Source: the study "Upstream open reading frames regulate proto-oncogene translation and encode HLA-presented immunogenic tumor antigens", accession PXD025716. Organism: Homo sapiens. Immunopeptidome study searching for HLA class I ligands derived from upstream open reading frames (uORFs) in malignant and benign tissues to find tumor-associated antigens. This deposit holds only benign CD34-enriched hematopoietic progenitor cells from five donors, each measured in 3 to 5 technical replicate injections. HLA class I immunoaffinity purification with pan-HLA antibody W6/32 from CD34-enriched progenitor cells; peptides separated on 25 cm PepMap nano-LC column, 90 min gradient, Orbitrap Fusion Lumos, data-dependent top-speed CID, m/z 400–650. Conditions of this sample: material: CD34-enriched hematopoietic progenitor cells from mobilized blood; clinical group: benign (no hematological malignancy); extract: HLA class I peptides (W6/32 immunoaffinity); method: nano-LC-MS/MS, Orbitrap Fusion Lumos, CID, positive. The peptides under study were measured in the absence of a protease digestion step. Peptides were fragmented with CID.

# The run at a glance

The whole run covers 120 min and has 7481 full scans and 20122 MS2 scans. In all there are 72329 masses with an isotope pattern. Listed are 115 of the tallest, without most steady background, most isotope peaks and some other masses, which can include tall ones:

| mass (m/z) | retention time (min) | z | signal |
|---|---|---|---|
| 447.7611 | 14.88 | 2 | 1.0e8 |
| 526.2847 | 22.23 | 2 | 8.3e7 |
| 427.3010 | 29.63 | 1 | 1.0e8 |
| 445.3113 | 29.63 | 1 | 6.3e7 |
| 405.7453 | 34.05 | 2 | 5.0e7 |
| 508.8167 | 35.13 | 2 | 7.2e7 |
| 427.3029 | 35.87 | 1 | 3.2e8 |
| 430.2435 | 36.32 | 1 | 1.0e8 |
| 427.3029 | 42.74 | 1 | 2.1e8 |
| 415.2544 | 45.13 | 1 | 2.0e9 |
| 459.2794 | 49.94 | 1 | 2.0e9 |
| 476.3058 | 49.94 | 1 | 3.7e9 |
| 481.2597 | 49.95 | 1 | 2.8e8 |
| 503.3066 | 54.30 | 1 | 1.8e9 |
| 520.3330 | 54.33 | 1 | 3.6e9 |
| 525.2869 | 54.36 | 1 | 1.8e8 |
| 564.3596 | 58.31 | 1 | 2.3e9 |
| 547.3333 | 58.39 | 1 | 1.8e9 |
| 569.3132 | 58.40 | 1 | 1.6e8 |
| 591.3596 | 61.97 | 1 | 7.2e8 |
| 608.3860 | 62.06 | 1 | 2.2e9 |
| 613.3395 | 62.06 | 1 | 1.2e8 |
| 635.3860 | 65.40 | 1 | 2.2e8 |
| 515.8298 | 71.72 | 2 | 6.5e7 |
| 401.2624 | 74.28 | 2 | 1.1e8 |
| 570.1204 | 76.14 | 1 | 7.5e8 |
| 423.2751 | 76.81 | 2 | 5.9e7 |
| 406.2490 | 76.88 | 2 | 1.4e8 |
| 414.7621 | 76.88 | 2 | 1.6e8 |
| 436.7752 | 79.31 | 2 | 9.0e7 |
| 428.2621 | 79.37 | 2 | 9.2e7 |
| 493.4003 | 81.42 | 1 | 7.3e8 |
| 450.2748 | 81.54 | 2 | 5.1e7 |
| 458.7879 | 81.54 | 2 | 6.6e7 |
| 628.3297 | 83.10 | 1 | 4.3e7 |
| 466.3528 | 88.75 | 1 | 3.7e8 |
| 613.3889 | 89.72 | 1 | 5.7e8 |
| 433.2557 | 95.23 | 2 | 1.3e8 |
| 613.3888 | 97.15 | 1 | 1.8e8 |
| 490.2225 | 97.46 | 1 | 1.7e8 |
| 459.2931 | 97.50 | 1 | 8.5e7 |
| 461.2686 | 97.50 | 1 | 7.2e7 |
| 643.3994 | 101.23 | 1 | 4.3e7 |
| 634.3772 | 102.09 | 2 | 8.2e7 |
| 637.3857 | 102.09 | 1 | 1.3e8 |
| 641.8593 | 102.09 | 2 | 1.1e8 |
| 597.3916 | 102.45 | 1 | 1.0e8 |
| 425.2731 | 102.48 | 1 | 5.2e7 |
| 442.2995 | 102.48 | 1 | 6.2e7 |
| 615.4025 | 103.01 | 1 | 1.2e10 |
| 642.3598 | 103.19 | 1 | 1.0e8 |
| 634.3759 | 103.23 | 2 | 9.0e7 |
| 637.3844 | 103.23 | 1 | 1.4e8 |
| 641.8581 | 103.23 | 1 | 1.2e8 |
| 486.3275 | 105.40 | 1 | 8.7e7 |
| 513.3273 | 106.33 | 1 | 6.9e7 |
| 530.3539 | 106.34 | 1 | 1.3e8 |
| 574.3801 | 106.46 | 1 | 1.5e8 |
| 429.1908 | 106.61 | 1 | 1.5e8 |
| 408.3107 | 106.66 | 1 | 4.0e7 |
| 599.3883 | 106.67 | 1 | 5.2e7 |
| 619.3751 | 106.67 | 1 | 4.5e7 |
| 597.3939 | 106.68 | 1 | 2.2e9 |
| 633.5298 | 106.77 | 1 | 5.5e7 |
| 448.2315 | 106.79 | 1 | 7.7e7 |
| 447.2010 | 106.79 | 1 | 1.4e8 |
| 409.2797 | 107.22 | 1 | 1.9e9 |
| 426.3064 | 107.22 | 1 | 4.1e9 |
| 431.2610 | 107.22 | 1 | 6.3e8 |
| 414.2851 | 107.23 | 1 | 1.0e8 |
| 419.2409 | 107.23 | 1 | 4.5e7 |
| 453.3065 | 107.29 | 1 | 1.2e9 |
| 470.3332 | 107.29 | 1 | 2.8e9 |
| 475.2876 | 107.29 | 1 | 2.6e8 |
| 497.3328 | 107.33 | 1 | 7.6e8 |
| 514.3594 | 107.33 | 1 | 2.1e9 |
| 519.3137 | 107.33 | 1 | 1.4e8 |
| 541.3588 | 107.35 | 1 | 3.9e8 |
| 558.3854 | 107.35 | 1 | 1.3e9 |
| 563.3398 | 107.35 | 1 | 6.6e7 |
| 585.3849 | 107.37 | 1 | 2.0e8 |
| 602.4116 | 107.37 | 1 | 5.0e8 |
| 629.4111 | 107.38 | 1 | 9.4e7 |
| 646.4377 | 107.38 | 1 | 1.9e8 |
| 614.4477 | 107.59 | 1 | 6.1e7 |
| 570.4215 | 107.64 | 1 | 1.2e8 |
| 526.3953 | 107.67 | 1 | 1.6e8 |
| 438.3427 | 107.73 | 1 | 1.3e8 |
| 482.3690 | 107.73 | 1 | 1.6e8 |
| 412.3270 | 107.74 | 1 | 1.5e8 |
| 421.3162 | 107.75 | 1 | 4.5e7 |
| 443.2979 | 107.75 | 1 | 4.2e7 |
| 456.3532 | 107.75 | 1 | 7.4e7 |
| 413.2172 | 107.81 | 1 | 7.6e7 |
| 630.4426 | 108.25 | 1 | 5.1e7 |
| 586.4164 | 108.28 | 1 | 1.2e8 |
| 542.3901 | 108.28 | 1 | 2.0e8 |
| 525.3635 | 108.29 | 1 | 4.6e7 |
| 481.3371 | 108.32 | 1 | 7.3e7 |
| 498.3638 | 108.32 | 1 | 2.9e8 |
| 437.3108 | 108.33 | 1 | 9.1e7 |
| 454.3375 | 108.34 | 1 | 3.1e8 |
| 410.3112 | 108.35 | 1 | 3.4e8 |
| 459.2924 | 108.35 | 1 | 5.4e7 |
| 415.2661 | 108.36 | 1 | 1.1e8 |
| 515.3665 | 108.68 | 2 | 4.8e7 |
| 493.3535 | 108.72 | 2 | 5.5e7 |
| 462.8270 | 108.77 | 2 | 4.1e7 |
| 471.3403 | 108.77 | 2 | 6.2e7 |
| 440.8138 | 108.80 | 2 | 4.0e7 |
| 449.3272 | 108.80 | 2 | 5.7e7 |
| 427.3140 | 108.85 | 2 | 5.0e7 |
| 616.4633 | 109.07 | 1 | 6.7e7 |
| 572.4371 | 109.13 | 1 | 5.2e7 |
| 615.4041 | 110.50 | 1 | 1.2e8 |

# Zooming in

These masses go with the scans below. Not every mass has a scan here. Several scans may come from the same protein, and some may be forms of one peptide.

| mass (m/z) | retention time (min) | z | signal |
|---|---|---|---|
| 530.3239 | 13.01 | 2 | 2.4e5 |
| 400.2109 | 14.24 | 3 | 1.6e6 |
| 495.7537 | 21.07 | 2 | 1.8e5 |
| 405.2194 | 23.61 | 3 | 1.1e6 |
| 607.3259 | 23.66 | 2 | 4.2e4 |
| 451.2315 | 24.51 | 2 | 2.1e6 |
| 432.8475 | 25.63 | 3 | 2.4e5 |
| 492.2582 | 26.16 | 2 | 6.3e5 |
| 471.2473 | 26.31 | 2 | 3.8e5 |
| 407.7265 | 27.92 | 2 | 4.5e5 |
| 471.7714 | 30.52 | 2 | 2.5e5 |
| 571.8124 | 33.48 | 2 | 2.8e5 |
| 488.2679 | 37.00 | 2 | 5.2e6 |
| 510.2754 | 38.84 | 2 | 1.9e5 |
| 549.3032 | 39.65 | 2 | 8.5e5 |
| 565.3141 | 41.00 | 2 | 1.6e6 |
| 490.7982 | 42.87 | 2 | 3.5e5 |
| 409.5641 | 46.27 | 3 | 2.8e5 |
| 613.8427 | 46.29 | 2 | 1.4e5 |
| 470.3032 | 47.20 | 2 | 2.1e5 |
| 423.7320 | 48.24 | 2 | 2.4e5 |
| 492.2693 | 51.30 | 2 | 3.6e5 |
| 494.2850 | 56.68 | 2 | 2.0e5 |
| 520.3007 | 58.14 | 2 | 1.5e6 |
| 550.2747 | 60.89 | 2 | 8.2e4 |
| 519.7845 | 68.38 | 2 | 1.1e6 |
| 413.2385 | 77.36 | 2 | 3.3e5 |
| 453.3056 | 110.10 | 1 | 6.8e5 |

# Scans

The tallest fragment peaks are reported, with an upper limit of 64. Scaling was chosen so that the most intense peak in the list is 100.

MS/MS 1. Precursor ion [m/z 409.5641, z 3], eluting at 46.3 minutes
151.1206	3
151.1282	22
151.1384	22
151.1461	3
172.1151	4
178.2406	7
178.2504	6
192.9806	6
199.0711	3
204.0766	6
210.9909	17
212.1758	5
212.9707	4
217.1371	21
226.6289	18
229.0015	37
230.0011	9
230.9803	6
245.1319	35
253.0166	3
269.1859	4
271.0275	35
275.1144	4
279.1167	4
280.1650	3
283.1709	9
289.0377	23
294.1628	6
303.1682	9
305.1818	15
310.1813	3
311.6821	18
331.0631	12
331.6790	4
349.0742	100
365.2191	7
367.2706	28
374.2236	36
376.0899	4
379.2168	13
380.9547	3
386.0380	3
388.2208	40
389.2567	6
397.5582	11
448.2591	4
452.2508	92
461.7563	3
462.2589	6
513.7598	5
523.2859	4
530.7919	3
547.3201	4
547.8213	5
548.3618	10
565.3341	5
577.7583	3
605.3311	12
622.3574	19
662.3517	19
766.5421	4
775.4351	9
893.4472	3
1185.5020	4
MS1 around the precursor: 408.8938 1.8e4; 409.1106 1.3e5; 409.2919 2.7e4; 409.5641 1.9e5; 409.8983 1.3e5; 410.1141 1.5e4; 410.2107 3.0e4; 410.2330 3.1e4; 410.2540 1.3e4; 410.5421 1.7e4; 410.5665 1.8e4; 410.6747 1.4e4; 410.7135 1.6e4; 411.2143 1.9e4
Matches: {"KLFSEGLFSAK": "99%"}
Source protein: GTPase-activating protein and VPS9 domain-containing protein 1 (GAPVD1, Q14C86)
Labelled peaks: 226.6289: y4++ | 283.1709: y5++ | 294.1628: b5-H2O++ | 303.1682: b5++ | 305.1818: y3 | 311.6821: y6++ | 331.6790: b6++ | 379.2168: b7-H2O++ | 388.2208: b7++ | 389.2567: b3 | 452.2508: y4 | 461.7563: b8++ | 547.3201: y5-H2O | 565.3341: y5 | 605.3311: b5 | 622.3574: y6 | 662.3517: b6 | 775.4351: b7

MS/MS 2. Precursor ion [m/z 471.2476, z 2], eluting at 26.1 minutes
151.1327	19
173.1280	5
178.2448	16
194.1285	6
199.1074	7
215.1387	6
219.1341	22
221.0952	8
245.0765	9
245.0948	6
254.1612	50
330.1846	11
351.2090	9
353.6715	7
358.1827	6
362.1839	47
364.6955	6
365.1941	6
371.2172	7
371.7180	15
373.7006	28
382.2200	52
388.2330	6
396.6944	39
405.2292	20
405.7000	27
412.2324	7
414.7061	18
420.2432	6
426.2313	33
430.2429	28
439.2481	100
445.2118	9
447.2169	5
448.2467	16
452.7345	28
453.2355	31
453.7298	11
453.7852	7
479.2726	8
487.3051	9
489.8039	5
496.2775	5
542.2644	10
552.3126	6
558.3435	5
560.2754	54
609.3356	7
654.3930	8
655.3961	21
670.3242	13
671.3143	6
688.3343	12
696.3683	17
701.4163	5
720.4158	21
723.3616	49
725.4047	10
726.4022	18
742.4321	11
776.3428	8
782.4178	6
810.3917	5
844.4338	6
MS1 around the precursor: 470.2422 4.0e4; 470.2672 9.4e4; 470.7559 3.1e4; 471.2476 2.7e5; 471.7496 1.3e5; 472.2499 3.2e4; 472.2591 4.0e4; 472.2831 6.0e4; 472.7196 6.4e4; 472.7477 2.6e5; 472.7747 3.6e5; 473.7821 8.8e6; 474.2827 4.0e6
Matches: {"PRQPPM[Oxidation]SL": "99%"}
Source protein: Protein flightless-1 homolog (FLII, Q13045)
Labelled peaks: 219.1341: y2 | 254.1612: b2 | 353.6715: b6-NH3++ | 362.1839: b6++ | 365.1941: b3-NH3 | 382.2200: b3 | 396.6944: b7-H2O++ | 405.7000: b7++ | 439.2481: precursor-CH4SO++ | 445.2118: y4-H2O | 479.2726: b4 | 496.2775: y5-CH4SO | 542.2644: y5-H2O | 560.2754: y5 | 670.3242: y6-H2O | 688.3343: y6 | 723.3616: b6 | 810.3917: b7 | 844.4338: y7

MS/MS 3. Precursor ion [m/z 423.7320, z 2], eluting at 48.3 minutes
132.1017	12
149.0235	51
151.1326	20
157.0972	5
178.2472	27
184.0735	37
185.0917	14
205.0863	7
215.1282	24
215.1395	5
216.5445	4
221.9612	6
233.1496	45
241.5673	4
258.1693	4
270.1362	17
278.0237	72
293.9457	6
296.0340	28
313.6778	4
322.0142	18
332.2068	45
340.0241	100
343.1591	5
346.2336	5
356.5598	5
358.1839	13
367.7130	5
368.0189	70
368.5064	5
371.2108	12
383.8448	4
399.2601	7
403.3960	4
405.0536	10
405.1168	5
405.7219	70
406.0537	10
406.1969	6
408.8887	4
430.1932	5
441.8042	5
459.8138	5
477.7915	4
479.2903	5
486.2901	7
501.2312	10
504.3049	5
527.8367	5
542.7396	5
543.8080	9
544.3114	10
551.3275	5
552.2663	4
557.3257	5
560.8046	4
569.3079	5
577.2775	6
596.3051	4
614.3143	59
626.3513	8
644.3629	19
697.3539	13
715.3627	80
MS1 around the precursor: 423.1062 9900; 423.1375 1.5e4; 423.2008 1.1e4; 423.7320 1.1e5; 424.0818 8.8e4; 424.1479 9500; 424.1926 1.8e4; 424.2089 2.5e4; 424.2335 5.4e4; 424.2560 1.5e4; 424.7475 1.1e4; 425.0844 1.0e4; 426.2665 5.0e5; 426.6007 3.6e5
Matches: {"SPSASALTL": "99%"}
Source protein: Helicase SRCAP (SRCAP, Q6ZRS2)
Labelled peaks: 132.1017: y1 | 157.0972: a2 | 185.0917: b2 | 215.1395: y2-H2O | 233.1496: y2 | 343.1591: b4 | 346.2336: y3 | 399.2601: y4-H2O | 430.1932: b5 | 486.2901: y5-H2O | 501.2312: b6 | 504.3049: y5 | 557.3257: y6-H2O | 596.3051: b7-H2O | 614.3143: b7 | 644.3629: y7-H2O | 697.3539: b8-H2O | 715.3627: b8

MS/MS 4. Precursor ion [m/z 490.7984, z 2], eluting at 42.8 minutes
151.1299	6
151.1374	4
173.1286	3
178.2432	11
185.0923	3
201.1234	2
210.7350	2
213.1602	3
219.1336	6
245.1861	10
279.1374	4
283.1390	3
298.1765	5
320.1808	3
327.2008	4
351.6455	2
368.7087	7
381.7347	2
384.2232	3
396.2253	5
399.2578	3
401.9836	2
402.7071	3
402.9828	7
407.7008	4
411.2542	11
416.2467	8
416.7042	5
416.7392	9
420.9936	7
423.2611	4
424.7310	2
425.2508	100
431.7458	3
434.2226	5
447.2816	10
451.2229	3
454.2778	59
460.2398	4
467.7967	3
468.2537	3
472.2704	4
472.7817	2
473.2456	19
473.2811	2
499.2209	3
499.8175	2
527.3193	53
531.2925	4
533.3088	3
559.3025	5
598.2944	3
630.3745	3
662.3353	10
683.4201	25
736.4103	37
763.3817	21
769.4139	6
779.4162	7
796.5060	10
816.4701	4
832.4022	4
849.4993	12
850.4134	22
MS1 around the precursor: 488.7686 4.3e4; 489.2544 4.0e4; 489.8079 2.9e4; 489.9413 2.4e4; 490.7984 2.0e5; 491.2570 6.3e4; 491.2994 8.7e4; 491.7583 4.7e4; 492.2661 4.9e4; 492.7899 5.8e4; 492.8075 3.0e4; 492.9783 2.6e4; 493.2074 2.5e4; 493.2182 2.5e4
Matches: {"SPIRPGQLL": "99%"}
Source protein: Hepatic leukemia factor (HLF, Q16534)
Labelled peaks: 185.0923: b2 | 245.1861: y2 | 283.1390: int. PGQ | 298.1765: b3 | 368.7087: b7++ | 396.2253: int. PGQL | 416.2467: b8-H2O++ | 416.7392: b8-NH3++ | 425.2508: b8++ | 447.2816: y8++ | 454.2778: b4 | 527.3193: y5 | 683.4201: y6 | 736.4103: b7 | 796.5060: y7 | 849.4993: b8
Probably mixed in: KPASFMTSI, 2+, precursor 491.26. Ions: 219.1336: y2 | 320.1808: y3 | 384.2232: b4 | 451.2229: y4 | 531.2925: b5 | 598.2944: y5 | 662.3353: b6 | 763.3817: b7 | 850.4134: b8

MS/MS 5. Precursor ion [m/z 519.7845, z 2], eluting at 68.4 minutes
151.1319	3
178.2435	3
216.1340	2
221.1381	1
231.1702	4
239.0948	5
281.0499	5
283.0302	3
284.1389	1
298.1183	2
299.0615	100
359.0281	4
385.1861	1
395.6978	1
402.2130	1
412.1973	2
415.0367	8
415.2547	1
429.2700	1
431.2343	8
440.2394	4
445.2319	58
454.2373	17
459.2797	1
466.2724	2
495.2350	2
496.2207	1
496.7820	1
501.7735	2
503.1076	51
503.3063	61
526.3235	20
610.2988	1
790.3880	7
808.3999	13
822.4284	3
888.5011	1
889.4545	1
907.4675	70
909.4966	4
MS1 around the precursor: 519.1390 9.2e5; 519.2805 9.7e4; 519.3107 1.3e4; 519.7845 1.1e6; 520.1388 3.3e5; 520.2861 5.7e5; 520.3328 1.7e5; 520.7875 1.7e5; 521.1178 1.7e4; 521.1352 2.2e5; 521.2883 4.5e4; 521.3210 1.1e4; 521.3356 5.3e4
Matches: {"TPWQPPTVL": "99%"}
Source protein: Denticleless protein homolog (DTL, Q9NZJ0)
Labelled peaks: 231.1702: y2 | 385.1861: b3 | 412.1973: int. PWQ | 429.2700: y4 | 495.2350: b4-H2O | 496.2207: b4-NH3 | 526.3235: y5 | 610.2988: b5 | 790.3880: b7-H2O | 808.3999: b7 | 889.4545: b8-H2O | 907.4675: b8

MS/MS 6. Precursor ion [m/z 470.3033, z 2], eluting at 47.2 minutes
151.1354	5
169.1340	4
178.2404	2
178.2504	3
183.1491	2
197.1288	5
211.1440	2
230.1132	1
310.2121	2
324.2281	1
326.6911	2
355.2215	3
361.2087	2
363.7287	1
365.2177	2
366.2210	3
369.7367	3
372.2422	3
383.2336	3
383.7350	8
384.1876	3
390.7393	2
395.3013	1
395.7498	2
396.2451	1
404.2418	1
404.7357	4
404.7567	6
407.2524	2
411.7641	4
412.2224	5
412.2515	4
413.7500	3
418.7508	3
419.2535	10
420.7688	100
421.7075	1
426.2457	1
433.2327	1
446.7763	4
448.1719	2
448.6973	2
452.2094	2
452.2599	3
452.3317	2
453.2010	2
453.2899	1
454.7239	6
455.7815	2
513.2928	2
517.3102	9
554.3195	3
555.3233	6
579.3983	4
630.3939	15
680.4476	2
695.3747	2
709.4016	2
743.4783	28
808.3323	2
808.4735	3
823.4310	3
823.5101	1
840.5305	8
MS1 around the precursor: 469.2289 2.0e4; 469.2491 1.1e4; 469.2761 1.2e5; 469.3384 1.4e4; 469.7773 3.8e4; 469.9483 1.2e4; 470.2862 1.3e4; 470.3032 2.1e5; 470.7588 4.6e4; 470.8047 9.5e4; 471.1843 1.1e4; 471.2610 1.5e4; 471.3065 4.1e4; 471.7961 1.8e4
Matches: {"VPLLRTQL": "99%"}
Source protein: Unconventional myosin-XVIIIa (MYO18A, Q92614)
Labelled peaks: 169.1340: a2 | 183.1491: int. PL-CO | 197.1288: b2 | 211.1440: int. PL | 230.1132: int. TQ | 310.2121: b3 | 324.2281: int. PLL | 361.2087: y3 | 363.7287: y6-NH3++ | 372.2422: y6++ | 395.7498: b7-H2O++ | 396.2451: b7-NH3++ | 404.7567: b7++ | 411.7641: y7-H2O++ | 412.2515: y7-NH3++ | 420.7688: y7++ | 517.3102: y4 | 579.3983: b5 | 630.3939: y5 | 680.4476: b6 | 743.4783: y6 | 823.5101: y7-NH3 | 840.5305: y7

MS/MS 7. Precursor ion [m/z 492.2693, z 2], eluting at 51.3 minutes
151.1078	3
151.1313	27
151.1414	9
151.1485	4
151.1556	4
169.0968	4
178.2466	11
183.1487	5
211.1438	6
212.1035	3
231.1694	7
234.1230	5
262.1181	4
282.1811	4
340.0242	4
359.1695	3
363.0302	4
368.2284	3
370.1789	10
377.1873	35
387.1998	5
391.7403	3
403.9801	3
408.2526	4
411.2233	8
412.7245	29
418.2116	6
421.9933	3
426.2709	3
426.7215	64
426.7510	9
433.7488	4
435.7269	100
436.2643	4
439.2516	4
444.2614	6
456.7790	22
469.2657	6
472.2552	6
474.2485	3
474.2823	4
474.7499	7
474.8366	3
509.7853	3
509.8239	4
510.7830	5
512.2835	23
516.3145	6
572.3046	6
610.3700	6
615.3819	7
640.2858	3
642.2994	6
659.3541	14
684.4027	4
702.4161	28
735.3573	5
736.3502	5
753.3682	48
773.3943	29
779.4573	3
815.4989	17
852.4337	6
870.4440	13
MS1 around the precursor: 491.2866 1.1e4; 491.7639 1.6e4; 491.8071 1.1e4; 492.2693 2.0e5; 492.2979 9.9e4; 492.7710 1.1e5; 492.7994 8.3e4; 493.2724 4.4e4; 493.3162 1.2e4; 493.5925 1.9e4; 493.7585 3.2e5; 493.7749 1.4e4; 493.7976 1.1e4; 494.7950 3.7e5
Matches: {"LPNFGSHVL": "99%"}
Source protein: GTPase-activating protein and VPS9 domain-containing protein 1 (GAPVD1, Q14C86)
Labelled peaks: 183.1487: a2 | 211.1438: b2 | 212.1035: int. PN | 231.1694: y2 | 234.1230: int. NF-CO | 262.1181: int. NF | 359.1695: int. PNF | 368.2284: y3 | 377.1873: b7++ | 387.1998: y7++ | 418.2116: b8-NH3++ | 426.7215: b8++ | 435.7269: y8++ | 444.2614: a4 | 472.2552: b4 | 512.2835: y5 | 640.2858: int. PNFGSH | 659.3541: y6 | 735.3573: b7-H2O | 753.3682: b7 | 773.3943: y7 | 852.4337: b8 | 870.4440: y8
Probably mixed in: APISVRVEL, 2+, precursor 492.30. Ions: 169.0968: b2 | 282.1811: b3 | 516.3145: y4 | 615.3819: y5 | 702.4161: y6 | 815.4989: y7

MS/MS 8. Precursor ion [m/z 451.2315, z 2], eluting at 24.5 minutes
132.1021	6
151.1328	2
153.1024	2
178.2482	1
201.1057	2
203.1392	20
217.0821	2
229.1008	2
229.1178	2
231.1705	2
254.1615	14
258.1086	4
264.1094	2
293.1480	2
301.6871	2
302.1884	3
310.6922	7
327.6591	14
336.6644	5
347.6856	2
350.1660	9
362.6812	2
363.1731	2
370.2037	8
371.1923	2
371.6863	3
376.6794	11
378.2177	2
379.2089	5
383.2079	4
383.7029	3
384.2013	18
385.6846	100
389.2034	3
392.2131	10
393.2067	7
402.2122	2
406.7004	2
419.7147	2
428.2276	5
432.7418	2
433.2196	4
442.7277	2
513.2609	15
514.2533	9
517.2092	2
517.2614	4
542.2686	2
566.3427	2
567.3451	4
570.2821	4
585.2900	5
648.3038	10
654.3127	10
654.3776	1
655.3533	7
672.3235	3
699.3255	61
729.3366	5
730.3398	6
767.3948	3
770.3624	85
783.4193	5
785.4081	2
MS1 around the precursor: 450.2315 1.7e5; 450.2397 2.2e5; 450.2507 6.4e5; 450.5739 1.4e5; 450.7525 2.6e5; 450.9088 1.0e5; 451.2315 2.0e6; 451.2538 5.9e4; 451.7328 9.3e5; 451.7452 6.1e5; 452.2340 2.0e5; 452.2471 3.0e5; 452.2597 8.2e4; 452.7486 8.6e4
Matches: {"RPMGAGEAL": "99%"}
Source protein: Interleukin enhancer-binding factor 3 (ILF3, Q12906)
Labelled peaks: 132.1021: y1 | 201.1057: int. PM-CO | 203.1392: y2 | 229.1008: int. PM | 254.1615: b2 | 258.1086: int. AGE | 350.1660: b7++ | 371.1923: y4-H2O | 376.6794: b8-H2O++ | 385.6846: b8++ | 389.2034: y4 | 513.2609: b5 | 517.2614: y6 | 570.2821: b6 | 648.3038: y7 | 699.3255: b7 | 770.3624: b8

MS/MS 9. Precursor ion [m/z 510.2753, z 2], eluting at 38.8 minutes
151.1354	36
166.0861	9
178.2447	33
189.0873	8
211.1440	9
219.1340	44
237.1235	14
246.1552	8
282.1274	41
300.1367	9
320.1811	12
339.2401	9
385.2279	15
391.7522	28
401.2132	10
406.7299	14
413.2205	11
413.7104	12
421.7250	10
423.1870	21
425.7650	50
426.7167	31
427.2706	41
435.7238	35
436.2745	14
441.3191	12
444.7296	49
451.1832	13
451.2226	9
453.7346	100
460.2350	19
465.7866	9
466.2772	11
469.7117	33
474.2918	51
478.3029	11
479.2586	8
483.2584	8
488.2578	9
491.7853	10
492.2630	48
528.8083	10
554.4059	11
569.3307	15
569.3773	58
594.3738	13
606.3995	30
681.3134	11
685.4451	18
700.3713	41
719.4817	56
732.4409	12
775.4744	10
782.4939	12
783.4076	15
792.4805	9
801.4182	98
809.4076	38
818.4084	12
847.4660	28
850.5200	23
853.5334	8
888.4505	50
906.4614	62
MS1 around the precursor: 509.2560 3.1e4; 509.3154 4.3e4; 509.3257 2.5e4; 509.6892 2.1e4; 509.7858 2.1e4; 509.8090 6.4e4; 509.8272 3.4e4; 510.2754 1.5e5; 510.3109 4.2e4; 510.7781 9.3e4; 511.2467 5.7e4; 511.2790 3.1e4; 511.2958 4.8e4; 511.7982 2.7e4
Matches: {"LPKTEMTSL": "99%"}
Source protein: Caspase-10 (CASP10, Q92851)
Labelled peaks: 211.1440: b2 | 219.1340: y2 | 320.1811: y3 | 339.2401: b3 | 401.2132: b7++ | 435.7238: b8-H2O++ | 444.7296: b8++ | 451.2226: y4 | 453.7346: y8++ | 569.3307: b5 | 681.3134: y6 | 700.3713: b6 | 783.4076: b7-H2O | 801.4182: b7 | 809.4076: y7 | 888.4505: b8 | 906.4614: y8
Probably mixed in: APMIKKIAF, 2+, precursor 509.81. Ions: 166.0861: y1 | 237.1235: y2 | 300.1367: b3 | 413.2205: b4 | 478.3029: y4 | 606.3995: y5 | 719.4817: y6 | 782.4939: b7 | 850.5200: y7 | 853.5334: b8

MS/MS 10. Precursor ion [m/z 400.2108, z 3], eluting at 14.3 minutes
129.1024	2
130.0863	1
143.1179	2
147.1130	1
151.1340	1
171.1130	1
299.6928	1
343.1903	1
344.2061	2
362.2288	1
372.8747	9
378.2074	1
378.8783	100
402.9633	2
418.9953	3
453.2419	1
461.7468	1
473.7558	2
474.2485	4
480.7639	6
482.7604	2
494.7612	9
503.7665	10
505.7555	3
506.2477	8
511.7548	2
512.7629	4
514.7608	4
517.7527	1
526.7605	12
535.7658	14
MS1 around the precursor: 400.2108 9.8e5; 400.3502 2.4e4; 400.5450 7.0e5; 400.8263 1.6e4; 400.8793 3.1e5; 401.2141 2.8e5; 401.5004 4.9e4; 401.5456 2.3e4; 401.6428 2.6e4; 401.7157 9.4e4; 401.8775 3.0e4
Matches: {"AVFRGRMSM[Oxidation]K": "75%", "AVFRGRM[Oxidation]SMK": "15%"}
The fragments leave the site open.
Source protein: Tubulin beta chain (TUBB, P07437) (or a close relative)
Labelled peaks (first sequence): 129.1024: y1-H2O | 130.0863: y1-NH3 | 143.1179: a2 | 147.1130: y1 | 171.1130: b2 | 344.2061: b6++ | 378.8783: precursor-CH4SO+++ | 453.2419: b8++ | 482.7604: y8-CH4SO++ | 505.7555: y8-H2O++ | 506.2477: y8-NH3++ | 514.7608: y8++ | 517.7527: b9-H2O++ | 526.7605: b9++

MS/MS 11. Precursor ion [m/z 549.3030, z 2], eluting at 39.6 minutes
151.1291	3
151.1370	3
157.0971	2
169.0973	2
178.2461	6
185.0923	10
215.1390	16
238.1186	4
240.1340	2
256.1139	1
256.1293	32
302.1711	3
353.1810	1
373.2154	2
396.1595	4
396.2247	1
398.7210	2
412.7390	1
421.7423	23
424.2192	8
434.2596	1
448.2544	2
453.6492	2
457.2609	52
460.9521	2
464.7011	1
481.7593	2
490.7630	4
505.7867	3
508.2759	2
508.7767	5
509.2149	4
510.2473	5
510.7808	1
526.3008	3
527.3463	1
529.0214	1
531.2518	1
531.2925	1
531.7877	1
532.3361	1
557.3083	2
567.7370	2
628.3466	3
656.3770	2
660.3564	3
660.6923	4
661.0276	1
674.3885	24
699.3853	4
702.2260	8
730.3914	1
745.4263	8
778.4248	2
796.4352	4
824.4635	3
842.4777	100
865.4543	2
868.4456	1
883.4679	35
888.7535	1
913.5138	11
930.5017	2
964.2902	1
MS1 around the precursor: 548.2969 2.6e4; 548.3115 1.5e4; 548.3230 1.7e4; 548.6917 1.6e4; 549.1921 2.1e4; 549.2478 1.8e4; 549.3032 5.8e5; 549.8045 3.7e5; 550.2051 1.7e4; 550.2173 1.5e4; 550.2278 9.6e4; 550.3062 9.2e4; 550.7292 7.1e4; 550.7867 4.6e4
Matches: {"SPAPAPKFSPV": "99%"}
Source protein: Zyxin (ZYX, Q15942)
Labelled peaks: 157.0971: a2 | 169.0973: int. PA | 185.0923: b2 | 215.1390: y2 | 238.1186: b3-H2O | 240.1340: int. APA | 256.1293: b3 | 302.1711: y3 | 353.1810: b4 | 373.2154: y7++ | 396.2247: a5 | 398.7210: b8++ | 412.7390: y8-H2O++ | 421.7423: y8++ | 424.2192: b5 | 448.2544: y9-H2O++ | 457.2609: y9++ | 481.7593: b10-H2O++ | 490.7630: b10++ | 505.7867: y10++ | 557.3083: int. PKFSP | 628.3466: int. PAPKFS | 656.3770: y6-H2O | 674.3885: y6 | 745.4263: y7 | 778.4248: b8-H2O | 796.4352: b8 | 824.4635: y8-H2O | 842.4777: y8 | 865.4543: b9-H2O | 883.4679: b9 | 913.5138: y9

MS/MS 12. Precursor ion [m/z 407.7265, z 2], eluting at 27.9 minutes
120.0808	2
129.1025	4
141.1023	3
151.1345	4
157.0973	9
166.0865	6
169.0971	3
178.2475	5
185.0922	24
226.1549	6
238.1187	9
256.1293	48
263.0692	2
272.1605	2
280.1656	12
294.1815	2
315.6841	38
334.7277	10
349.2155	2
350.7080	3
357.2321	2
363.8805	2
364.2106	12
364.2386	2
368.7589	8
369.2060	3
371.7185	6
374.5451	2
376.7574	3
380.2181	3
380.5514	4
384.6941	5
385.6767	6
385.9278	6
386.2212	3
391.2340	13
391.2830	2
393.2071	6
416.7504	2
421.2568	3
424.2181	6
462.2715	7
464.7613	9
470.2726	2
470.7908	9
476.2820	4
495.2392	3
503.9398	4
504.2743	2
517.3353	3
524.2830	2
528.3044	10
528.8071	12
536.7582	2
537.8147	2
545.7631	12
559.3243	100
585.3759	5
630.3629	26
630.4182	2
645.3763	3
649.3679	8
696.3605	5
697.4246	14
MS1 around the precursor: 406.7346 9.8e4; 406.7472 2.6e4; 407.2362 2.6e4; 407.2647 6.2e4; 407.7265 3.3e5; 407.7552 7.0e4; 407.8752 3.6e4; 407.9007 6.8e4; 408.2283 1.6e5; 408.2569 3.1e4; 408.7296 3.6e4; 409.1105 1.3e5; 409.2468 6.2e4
Relative to scan 11, the neutral mass is about 283.15 Da lighter. Recurring here: that scan's b2, b3 and b5. Moved by the same mass, divided by the ion's charge: scan 11's y6 to 391.2340 (y3 here), y7 to 462.2715 (y4 here), y8 to 559.3243 (y5 here), y8++ to 280.1656 (y5++ here), y9 to 630.3629 (y6 here).
Matches: {"SPAPAPKF": "99%"}
Source protein: Zyxin (ZYX, Q15942)
Labelled peaks: 120.0808: immonium F | 141.1023: int. PA-CO | 157.0973: a2 | 166.0865: y1 | 169.0971: int. PA | 185.0922: b2 | 226.1549: int. PK | 238.1187: b3-H2O | 256.1293: b3 | 280.1656: y5++ | 294.1815: y2 | 315.6841: y6++ | 364.2106: y7++ | 391.2340: y3 | 424.2181: b5 | 462.2715: y4 | 559.3243: y5 | 630.3629: y6 | 649.3679: b7

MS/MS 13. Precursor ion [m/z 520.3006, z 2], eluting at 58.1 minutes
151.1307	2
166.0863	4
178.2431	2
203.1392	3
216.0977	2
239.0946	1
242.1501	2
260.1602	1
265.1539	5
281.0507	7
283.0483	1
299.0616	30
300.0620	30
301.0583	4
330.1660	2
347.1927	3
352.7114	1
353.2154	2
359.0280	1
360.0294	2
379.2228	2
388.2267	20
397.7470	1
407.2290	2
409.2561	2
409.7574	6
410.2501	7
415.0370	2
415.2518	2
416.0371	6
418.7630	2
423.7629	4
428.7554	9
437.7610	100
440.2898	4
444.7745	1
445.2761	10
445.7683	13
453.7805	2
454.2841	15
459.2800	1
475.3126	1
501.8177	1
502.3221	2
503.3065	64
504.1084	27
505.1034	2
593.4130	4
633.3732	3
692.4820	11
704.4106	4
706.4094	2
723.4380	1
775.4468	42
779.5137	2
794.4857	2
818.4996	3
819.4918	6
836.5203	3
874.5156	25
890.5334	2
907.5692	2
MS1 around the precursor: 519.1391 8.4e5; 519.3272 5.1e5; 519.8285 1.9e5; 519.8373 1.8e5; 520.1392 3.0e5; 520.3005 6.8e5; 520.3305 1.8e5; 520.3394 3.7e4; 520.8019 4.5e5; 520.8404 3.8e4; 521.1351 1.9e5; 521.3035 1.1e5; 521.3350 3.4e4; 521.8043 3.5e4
Matches: {"RYLTVAAVF": "98%"}
Source protein: Tubulin beta chain (TUBB, P07437) (or a close relative)
Labelled peaks: 166.0863: y1 | 242.1501: int. VAA | 265.1539: y2 | 352.7114: b6++ | 379.2228: b7-H2O++ | 388.2267: b7++ | 407.2290: y4 | 428.7554: b8-H2O++ | 437.7610: b8++ | 633.3732: b5 | 704.4106: b6 | 775.4468: b7 | 874.5156: b8
Probably mixed in: IPRLIVSQL, 2+, precursor 519.84. Ions: 260.1602: y2 | 347.1927: y3 | 593.4130: b5 | 692.4820: b6 | 779.5137: b7 | 907.5692: b8

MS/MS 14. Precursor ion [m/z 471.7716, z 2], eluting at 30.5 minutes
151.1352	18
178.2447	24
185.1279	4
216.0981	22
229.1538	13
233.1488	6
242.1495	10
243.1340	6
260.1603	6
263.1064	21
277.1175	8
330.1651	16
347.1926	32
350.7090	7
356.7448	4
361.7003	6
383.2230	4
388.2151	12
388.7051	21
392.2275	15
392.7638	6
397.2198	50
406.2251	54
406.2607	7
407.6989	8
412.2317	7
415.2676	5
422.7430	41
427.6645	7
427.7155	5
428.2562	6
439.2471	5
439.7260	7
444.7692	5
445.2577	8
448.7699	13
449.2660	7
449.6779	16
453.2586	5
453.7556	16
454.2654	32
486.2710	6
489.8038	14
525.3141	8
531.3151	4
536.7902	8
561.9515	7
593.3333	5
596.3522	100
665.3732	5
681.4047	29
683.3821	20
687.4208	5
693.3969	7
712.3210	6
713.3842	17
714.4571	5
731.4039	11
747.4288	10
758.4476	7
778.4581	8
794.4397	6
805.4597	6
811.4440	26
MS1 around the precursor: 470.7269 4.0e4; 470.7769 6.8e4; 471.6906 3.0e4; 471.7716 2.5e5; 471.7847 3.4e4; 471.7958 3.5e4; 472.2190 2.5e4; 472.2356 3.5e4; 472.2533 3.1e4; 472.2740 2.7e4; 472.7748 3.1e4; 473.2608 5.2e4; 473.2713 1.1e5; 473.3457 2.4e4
Matches: {"SPARLASQL": "99%"}
Source protein: Protein FAM131A (FAM131A, Q6UXB0)
Labelled peaks: 242.1495: y2-H2O | 243.1340: y2-NH3 | 260.1603: y2 | 330.1651: y3-NH3 | 347.1926: y3 | 397.2198: b8-H2O++ | 406.2251: b8++ | 412.2317: b4 | 428.2562: y8++ | 525.3141: b5 | 531.3151: y5 | 596.3522: b6 | 665.3732: b7-H2O | 683.3821: b7 | 687.4208: y6 | 758.4476: y7 | 811.4440: b8

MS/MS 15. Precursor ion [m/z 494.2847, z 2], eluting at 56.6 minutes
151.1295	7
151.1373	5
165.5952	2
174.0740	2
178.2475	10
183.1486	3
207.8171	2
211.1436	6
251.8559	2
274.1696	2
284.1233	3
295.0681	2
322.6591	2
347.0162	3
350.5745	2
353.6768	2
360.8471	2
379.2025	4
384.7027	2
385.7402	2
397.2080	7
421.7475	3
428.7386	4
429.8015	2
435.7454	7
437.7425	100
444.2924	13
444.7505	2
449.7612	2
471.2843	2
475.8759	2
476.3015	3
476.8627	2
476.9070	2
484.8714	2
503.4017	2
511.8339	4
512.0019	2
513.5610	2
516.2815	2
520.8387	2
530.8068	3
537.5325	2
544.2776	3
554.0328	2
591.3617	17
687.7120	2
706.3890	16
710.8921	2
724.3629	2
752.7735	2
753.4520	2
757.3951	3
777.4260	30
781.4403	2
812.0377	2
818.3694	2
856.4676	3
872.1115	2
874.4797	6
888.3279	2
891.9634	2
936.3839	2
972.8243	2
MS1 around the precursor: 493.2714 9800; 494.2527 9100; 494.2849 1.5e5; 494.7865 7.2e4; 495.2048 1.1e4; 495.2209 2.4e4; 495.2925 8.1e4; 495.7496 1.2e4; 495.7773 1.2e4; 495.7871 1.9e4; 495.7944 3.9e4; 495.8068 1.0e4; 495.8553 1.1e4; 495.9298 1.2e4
Matches: {"LPADFGRLV": "99%"}
Source protein: Leucine-rich repeat-containing protein 59 (LRRC59, Q96AG4)
Labelled peaks: 183.1486: a2 | 211.1436: b2 | 284.1233: int. PAD | 379.2025: b7++ | 397.2080: b4 | 428.7386: y8-H2O++ | 435.7454: b8++ | 437.7425: y8++ | 444.2924: y4 | 516.2815: a5 | 544.2776: b5 | 591.3617: y5 | 706.3890: y6 | 757.3951: b7 | 777.4260: y7 | 856.4676: y8-H2O | 874.4797: y8

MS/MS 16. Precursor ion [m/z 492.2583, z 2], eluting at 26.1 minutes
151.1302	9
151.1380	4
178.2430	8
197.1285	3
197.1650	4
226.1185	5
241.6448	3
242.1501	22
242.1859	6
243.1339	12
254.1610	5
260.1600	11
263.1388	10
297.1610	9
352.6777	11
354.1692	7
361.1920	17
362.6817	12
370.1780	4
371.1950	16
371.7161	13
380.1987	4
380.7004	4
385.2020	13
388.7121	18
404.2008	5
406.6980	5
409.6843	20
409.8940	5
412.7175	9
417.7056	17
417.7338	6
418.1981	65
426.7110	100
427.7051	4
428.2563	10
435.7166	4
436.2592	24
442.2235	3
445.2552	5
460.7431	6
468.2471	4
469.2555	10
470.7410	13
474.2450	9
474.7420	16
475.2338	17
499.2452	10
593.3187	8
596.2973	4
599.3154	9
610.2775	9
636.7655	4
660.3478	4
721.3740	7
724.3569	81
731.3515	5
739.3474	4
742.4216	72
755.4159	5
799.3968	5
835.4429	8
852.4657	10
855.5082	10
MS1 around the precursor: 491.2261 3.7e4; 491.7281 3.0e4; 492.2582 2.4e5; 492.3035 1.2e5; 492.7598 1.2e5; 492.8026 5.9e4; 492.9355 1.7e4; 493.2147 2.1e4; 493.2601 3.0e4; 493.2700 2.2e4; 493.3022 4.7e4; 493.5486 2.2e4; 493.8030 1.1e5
Matches: {"MPRGGPQQL": "99%"}
Source protein: RIMS-binding protein 3A (RIMBP3, Q9UFD9) (or a close relative)
Labelled peaks: 226.1185: int. PQ | 242.1501: y2-H2O | 243.1339: y2-NH3 | 254.1610: int. PR | 260.1600: y2 | 354.1692: b7-NH3++ | 362.6817: b7++ | 371.1950: y3-NH3 | 385.2020: b3 | 417.7056: b8-H2O++ | 418.1981: b8-NH3++ | 426.7110: b8++ | 442.2235: b4 | 468.2471: y4-NH3 | 499.2452: b5 | 593.3187: int. PRGGPQ | 596.2973: b6 | 599.3154: y6 | 724.3569: b7 | 755.4159: y7 | 835.4429: y8-NH3 | 852.4657: y8

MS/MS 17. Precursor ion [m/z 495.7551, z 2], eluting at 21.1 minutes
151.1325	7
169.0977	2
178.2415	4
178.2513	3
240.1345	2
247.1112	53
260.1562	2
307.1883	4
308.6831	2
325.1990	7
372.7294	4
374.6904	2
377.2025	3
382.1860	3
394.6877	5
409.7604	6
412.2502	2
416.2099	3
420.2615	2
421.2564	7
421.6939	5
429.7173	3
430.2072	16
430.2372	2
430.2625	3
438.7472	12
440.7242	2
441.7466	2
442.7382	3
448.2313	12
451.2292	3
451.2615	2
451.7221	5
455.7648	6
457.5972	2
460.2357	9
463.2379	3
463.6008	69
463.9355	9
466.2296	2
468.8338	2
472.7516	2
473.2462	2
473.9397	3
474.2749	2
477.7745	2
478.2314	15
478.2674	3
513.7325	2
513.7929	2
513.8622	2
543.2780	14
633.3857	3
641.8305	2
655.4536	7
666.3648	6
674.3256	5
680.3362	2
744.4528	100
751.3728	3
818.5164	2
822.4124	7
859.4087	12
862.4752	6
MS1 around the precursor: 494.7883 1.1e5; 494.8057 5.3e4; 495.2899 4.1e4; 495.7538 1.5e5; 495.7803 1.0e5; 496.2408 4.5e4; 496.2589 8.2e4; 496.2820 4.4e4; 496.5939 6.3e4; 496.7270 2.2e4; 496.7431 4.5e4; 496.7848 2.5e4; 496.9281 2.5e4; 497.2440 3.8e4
Matches: {"APAAHPEGQL": "99%"}
Source protein: Nucleobindin-1 (NUCB1, Q02818)
Labelled peaks: 169.0977: b2 | 240.1345: b3 | 421.6939: b9-NH3++ | 430.2072: b9++ | 448.2313: b5 | 451.2292: y9-H2O++ | 451.7221: y9-NH3++ | 460.2357: y9++ | 543.2780: y5 | 674.3256: b7 | 680.3362: y6 | 751.3728: y7 | 822.4124: y8 | 859.4087: b9

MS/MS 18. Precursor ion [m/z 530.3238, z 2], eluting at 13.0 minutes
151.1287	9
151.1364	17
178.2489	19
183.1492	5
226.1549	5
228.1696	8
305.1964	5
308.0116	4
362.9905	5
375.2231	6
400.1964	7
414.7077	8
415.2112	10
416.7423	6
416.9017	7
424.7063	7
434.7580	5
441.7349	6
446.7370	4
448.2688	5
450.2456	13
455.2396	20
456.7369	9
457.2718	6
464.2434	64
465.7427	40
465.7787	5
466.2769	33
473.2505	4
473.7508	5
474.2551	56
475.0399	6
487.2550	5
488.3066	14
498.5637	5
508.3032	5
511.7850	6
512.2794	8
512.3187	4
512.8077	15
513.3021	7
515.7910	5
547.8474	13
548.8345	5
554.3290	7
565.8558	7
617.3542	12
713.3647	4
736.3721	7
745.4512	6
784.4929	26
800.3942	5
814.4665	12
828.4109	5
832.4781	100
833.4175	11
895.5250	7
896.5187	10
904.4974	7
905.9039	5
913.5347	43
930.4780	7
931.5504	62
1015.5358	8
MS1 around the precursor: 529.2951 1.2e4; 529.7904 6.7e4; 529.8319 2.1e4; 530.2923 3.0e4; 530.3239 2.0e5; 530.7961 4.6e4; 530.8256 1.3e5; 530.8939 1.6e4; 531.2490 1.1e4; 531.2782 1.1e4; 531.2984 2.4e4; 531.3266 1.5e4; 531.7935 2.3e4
Matches: {"KVSKELVEK": "99%"}
Source protein: Ribosome-binding protein 1 (RRBP1, Q9P2E9)
Labelled peaks: 228.1696: b2 | 375.2231: y3 | 416.7423: y7++ | 448.2688: b8-H2O++ | 457.2718: b8++ | 466.2769: y8++ | 488.3066: y4 | 554.3290: b5-H2O | 617.3542: y5 | 745.4512: y6 | 784.4929: b7 | 814.4665: y7-H2O | 832.4781: y7 | 895.5250: b8-H2O | 896.5187: b8-NH3 | 913.5347: b8 | 931.5504: y8

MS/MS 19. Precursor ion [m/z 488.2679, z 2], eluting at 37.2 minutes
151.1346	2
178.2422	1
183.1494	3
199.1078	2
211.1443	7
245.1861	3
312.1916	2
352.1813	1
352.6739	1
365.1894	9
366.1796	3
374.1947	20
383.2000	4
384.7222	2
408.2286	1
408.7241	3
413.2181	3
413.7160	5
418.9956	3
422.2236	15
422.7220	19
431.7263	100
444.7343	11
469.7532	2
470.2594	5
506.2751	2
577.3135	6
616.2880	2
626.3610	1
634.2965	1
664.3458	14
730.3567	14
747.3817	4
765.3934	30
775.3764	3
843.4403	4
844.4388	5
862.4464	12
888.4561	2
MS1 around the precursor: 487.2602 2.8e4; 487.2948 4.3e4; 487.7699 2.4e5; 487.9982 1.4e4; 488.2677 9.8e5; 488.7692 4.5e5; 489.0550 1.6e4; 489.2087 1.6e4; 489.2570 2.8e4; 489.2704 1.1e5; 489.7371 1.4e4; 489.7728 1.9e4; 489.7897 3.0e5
Matches: {"IPTSARSML": "99%"}
Source protein: Transcriptional repressor p66-beta (GATAD2B, Q8WXI9)
Labelled peaks: 183.1494: a2 | 199.1078: int. PT | 211.1443: b2 | 312.1916: b3 | 374.1947: y7-H2O++ | 383.2000: y7++ | 413.7160: b8-H2O++ | 422.7220: b8++ | 431.7263: y8++ | 470.2594: b5 | 506.2751: y4 | 577.3135: y5 | 626.3610: b6 | 664.3458: y6 | 747.3817: y7-H2O | 765.3934: y7 | 844.4388: b8 | 862.4464: y8

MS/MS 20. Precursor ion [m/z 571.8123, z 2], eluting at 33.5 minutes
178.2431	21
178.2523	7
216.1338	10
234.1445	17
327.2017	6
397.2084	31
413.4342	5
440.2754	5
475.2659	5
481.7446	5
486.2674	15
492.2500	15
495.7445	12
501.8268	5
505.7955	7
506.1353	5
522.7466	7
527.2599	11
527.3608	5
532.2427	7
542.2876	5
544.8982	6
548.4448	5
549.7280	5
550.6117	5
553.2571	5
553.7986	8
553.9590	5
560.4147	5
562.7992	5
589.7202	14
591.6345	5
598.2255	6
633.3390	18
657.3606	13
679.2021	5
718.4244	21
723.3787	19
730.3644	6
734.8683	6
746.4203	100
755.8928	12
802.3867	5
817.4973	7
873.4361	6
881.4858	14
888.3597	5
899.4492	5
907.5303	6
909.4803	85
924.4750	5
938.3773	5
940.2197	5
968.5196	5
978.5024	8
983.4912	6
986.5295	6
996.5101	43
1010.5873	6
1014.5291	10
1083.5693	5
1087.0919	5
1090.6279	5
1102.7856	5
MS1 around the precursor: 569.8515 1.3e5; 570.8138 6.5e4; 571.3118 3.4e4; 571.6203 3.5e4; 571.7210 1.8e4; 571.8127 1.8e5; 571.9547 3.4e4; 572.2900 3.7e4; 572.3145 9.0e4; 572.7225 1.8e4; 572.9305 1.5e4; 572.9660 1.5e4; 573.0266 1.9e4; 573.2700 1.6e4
Matches: {"RLSEFIYSK": "99%"}
Source protein: Protein TASOR (TASOR, Q9UK61)
Labelled peaks: 216.1338: y2-H2O | 234.1445: y2 | 397.2084: y3 | 486.2674: b4 | 633.3390: b5 | 657.3606: y5 | 718.4244: a6 | 746.4203: b6 | 873.4361: y7 | 881.4858: a7 | 909.4803: b7 | 968.5196: a8 | 978.5024: b8-H2O | 986.5295: y8 | 996.5101: b8

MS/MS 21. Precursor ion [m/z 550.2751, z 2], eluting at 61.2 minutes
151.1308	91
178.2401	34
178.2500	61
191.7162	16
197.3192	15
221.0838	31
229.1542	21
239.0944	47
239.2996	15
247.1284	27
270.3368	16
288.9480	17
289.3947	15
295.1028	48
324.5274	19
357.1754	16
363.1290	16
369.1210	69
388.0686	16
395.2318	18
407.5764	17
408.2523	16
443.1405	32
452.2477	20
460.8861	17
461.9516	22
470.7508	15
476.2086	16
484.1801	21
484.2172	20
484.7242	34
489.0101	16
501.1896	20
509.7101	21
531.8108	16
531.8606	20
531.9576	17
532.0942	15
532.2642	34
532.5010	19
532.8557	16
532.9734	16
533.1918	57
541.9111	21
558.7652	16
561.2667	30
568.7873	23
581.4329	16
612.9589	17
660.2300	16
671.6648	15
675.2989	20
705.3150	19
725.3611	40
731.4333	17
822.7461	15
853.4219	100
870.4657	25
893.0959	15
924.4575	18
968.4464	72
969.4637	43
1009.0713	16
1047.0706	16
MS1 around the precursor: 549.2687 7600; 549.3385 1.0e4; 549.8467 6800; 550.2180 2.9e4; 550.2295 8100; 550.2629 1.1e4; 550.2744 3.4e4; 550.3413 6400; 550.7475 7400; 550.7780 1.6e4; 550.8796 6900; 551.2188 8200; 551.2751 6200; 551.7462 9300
Matches: {"LPPSGSWQDL": "99%"}
Source protein: Serine/arginine-rich splicing factor 9 (SRSF9, Q13242) (or a close relative)
Labelled peaks: 247.1284: y2 | 357.1754: y3-H2O | 395.2318: b4 | 452.2477: b5 | 561.2667: y4 | 705.3150: y6 | 725.3611: b7 | 853.4219: b8 | 968.4464: b9

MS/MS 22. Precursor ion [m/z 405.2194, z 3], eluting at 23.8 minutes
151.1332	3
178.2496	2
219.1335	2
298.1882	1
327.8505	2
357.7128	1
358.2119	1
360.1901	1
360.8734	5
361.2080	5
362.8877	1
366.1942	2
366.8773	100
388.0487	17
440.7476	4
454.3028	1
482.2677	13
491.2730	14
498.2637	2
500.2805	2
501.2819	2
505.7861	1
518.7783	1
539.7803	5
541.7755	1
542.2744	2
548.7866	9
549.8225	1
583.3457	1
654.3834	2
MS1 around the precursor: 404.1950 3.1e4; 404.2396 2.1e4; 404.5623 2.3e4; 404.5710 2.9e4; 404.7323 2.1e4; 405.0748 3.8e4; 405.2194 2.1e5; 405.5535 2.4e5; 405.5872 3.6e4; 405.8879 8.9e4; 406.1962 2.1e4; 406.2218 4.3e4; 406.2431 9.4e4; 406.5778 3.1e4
Matches: {"DPRHGRYLTV": "90%"}
Source protein: Tubulin beta chain (TUBB, P07437) (or a close relative)
Labelled peaks: 219.1335: y2 | 360.1901: b6++ | 366.8773: y9+++ | 498.2637: b8++ | 501.2819: y8++ | 539.7803: b9-H2O++ | 548.7866: b9++ | 549.8225: y9++

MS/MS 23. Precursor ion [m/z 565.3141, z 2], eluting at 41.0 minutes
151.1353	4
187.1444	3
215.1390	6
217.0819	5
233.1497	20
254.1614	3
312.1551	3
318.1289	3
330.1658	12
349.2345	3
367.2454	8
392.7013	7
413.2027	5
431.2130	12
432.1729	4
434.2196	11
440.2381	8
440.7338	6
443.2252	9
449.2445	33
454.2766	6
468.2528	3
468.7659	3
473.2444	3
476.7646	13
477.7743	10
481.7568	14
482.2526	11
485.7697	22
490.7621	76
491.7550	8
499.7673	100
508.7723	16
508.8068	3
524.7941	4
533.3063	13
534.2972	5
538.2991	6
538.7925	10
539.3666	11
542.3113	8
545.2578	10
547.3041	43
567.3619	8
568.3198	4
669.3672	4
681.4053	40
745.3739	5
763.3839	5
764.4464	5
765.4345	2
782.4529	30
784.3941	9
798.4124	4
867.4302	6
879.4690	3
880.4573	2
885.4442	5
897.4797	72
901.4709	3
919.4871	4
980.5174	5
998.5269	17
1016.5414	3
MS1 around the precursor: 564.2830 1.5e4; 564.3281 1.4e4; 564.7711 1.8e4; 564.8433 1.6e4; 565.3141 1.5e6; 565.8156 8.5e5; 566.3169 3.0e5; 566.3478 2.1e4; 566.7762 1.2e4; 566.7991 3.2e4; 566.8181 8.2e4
Matches: {"LPRSINTDTL": "99%"}
Source protein: Protein NEDD1 (NEDD1, Q8NHV4)
Labelled peaks: 215.1390: y2-H2O | 217.0819: int. TD | 233.1497: y2 | 254.1614: int. PR | 318.1289: int. TDT | 330.1658: y3-H2O | 349.2345: b3-H2O | 367.2454: b3 | 431.2130: y4-H2O | 432.1729: int. NTDT | 440.2381: b8-H2O++ | 440.7338: b8-NH3++ | 449.2445: b8++ | 454.2766: b4 | 490.7621: b9-H2O++ | 499.7673: b9++ | 508.7723: y9++ | 539.3666: a5 | 545.2578: y5-H2O | 567.3619: b5 | 568.3198: int. PRSIN | 669.3672: int. PRSINT | 681.4053: b6 | 745.3739: y7-H2O | 763.3839: y7 | 764.4464: b7-H2O | 782.4529: b7 | 879.4690: b8-H2O | 880.4573: b8-NH3 | 897.4797: b8 | 901.4709: y8-H2O | 919.4871: y8 | 980.5174: b9-H2O | 998.5269: b9 | 1016.5414: y9

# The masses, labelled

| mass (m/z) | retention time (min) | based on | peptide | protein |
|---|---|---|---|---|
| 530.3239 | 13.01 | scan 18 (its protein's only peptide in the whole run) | KVSKELVEK | RRBP1 (rests on one peptide) |
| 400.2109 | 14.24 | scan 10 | AVFRGRMSM[Oxidation]K (site uncertain) | TUBB (or a close relative) |
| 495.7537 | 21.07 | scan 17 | APAAHPEGQL | NUCB1 |
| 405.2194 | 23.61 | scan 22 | DPRHGRYLTV | TUBB (or a close relative) |
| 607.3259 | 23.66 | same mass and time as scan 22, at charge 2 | DPRHGRYLTV | TUBB (or a close relative) |
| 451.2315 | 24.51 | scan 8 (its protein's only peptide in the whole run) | RPMGAGEAL | ILF3 (rests on one peptide) |
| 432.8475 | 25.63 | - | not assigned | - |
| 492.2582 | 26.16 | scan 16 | MPRGGPQQL | RIMBP3 (or a close relative) |
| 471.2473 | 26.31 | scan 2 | PRQPPM[Oxidation]SL | FLII |
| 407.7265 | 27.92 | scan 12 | SPAPAPKF | ZYX |
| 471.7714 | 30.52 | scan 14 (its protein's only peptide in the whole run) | SPARLASQL | FAM131A (rests on one peptide) |
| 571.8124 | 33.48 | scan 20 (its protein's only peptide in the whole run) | RLSEFIYSK | TASOR (rests on one peptide) |
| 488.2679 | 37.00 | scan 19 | IPTSARSML | GATAD2B |
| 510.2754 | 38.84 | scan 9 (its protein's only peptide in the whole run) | LPKTEMTSL | CASP10 (rests on one peptide) |
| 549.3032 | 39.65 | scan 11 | SPAPAPKFSPV | ZYX |
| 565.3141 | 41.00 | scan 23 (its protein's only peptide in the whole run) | LPRSINTDTL | NEDD1 (rests on one peptide) |
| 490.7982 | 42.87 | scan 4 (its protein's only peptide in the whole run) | SPIRPGQLL | HLF (rests on one peptide) |
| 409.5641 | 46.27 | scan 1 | KLFSEGLFSAK | GAPVD1 |
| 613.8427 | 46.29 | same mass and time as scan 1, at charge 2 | KLFSEGLFSAK | GAPVD1 |
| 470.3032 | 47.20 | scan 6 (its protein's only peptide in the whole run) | VPLLRTQL | MYO18A (rests on one peptide) |
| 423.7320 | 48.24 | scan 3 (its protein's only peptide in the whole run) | SPSASALTL | SRCAP (rests on one peptide) |
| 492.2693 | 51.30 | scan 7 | LPNFGSHVL | GAPVD1 |
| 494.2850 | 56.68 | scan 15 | LPADFGRLV | LRRC59 |
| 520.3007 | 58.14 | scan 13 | RYLTVAAVF | TUBB (or a close relative) |
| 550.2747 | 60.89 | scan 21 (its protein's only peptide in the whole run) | LPPSGSWQDL | SRSF9 (or a close relative) (rests on one peptide) |
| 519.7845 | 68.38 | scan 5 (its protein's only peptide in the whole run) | TPWQPPTVL | DTL (rests on one peptide) |
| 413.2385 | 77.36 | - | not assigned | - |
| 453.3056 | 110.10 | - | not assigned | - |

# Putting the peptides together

- Scans 1 and 7: 2 peptides of GTPase-activating protein and VPS9 domain-containing protein 1 (GAPVD1, Q14C86). These scans cover residues 183-193 and 871-879 of its 1478 residues.
- Scans 10, 13 and 22: 3 peptides of Tubulin beta chain (TUBB, P07437). These scans cover residues 304-324 of its 444 residues. Each could also come from a close relative.
- Scans 11 and 12: 2 peptides of Zyxin (ZYX, Q15942). These scans cover residues 259-269 of its 572 residues.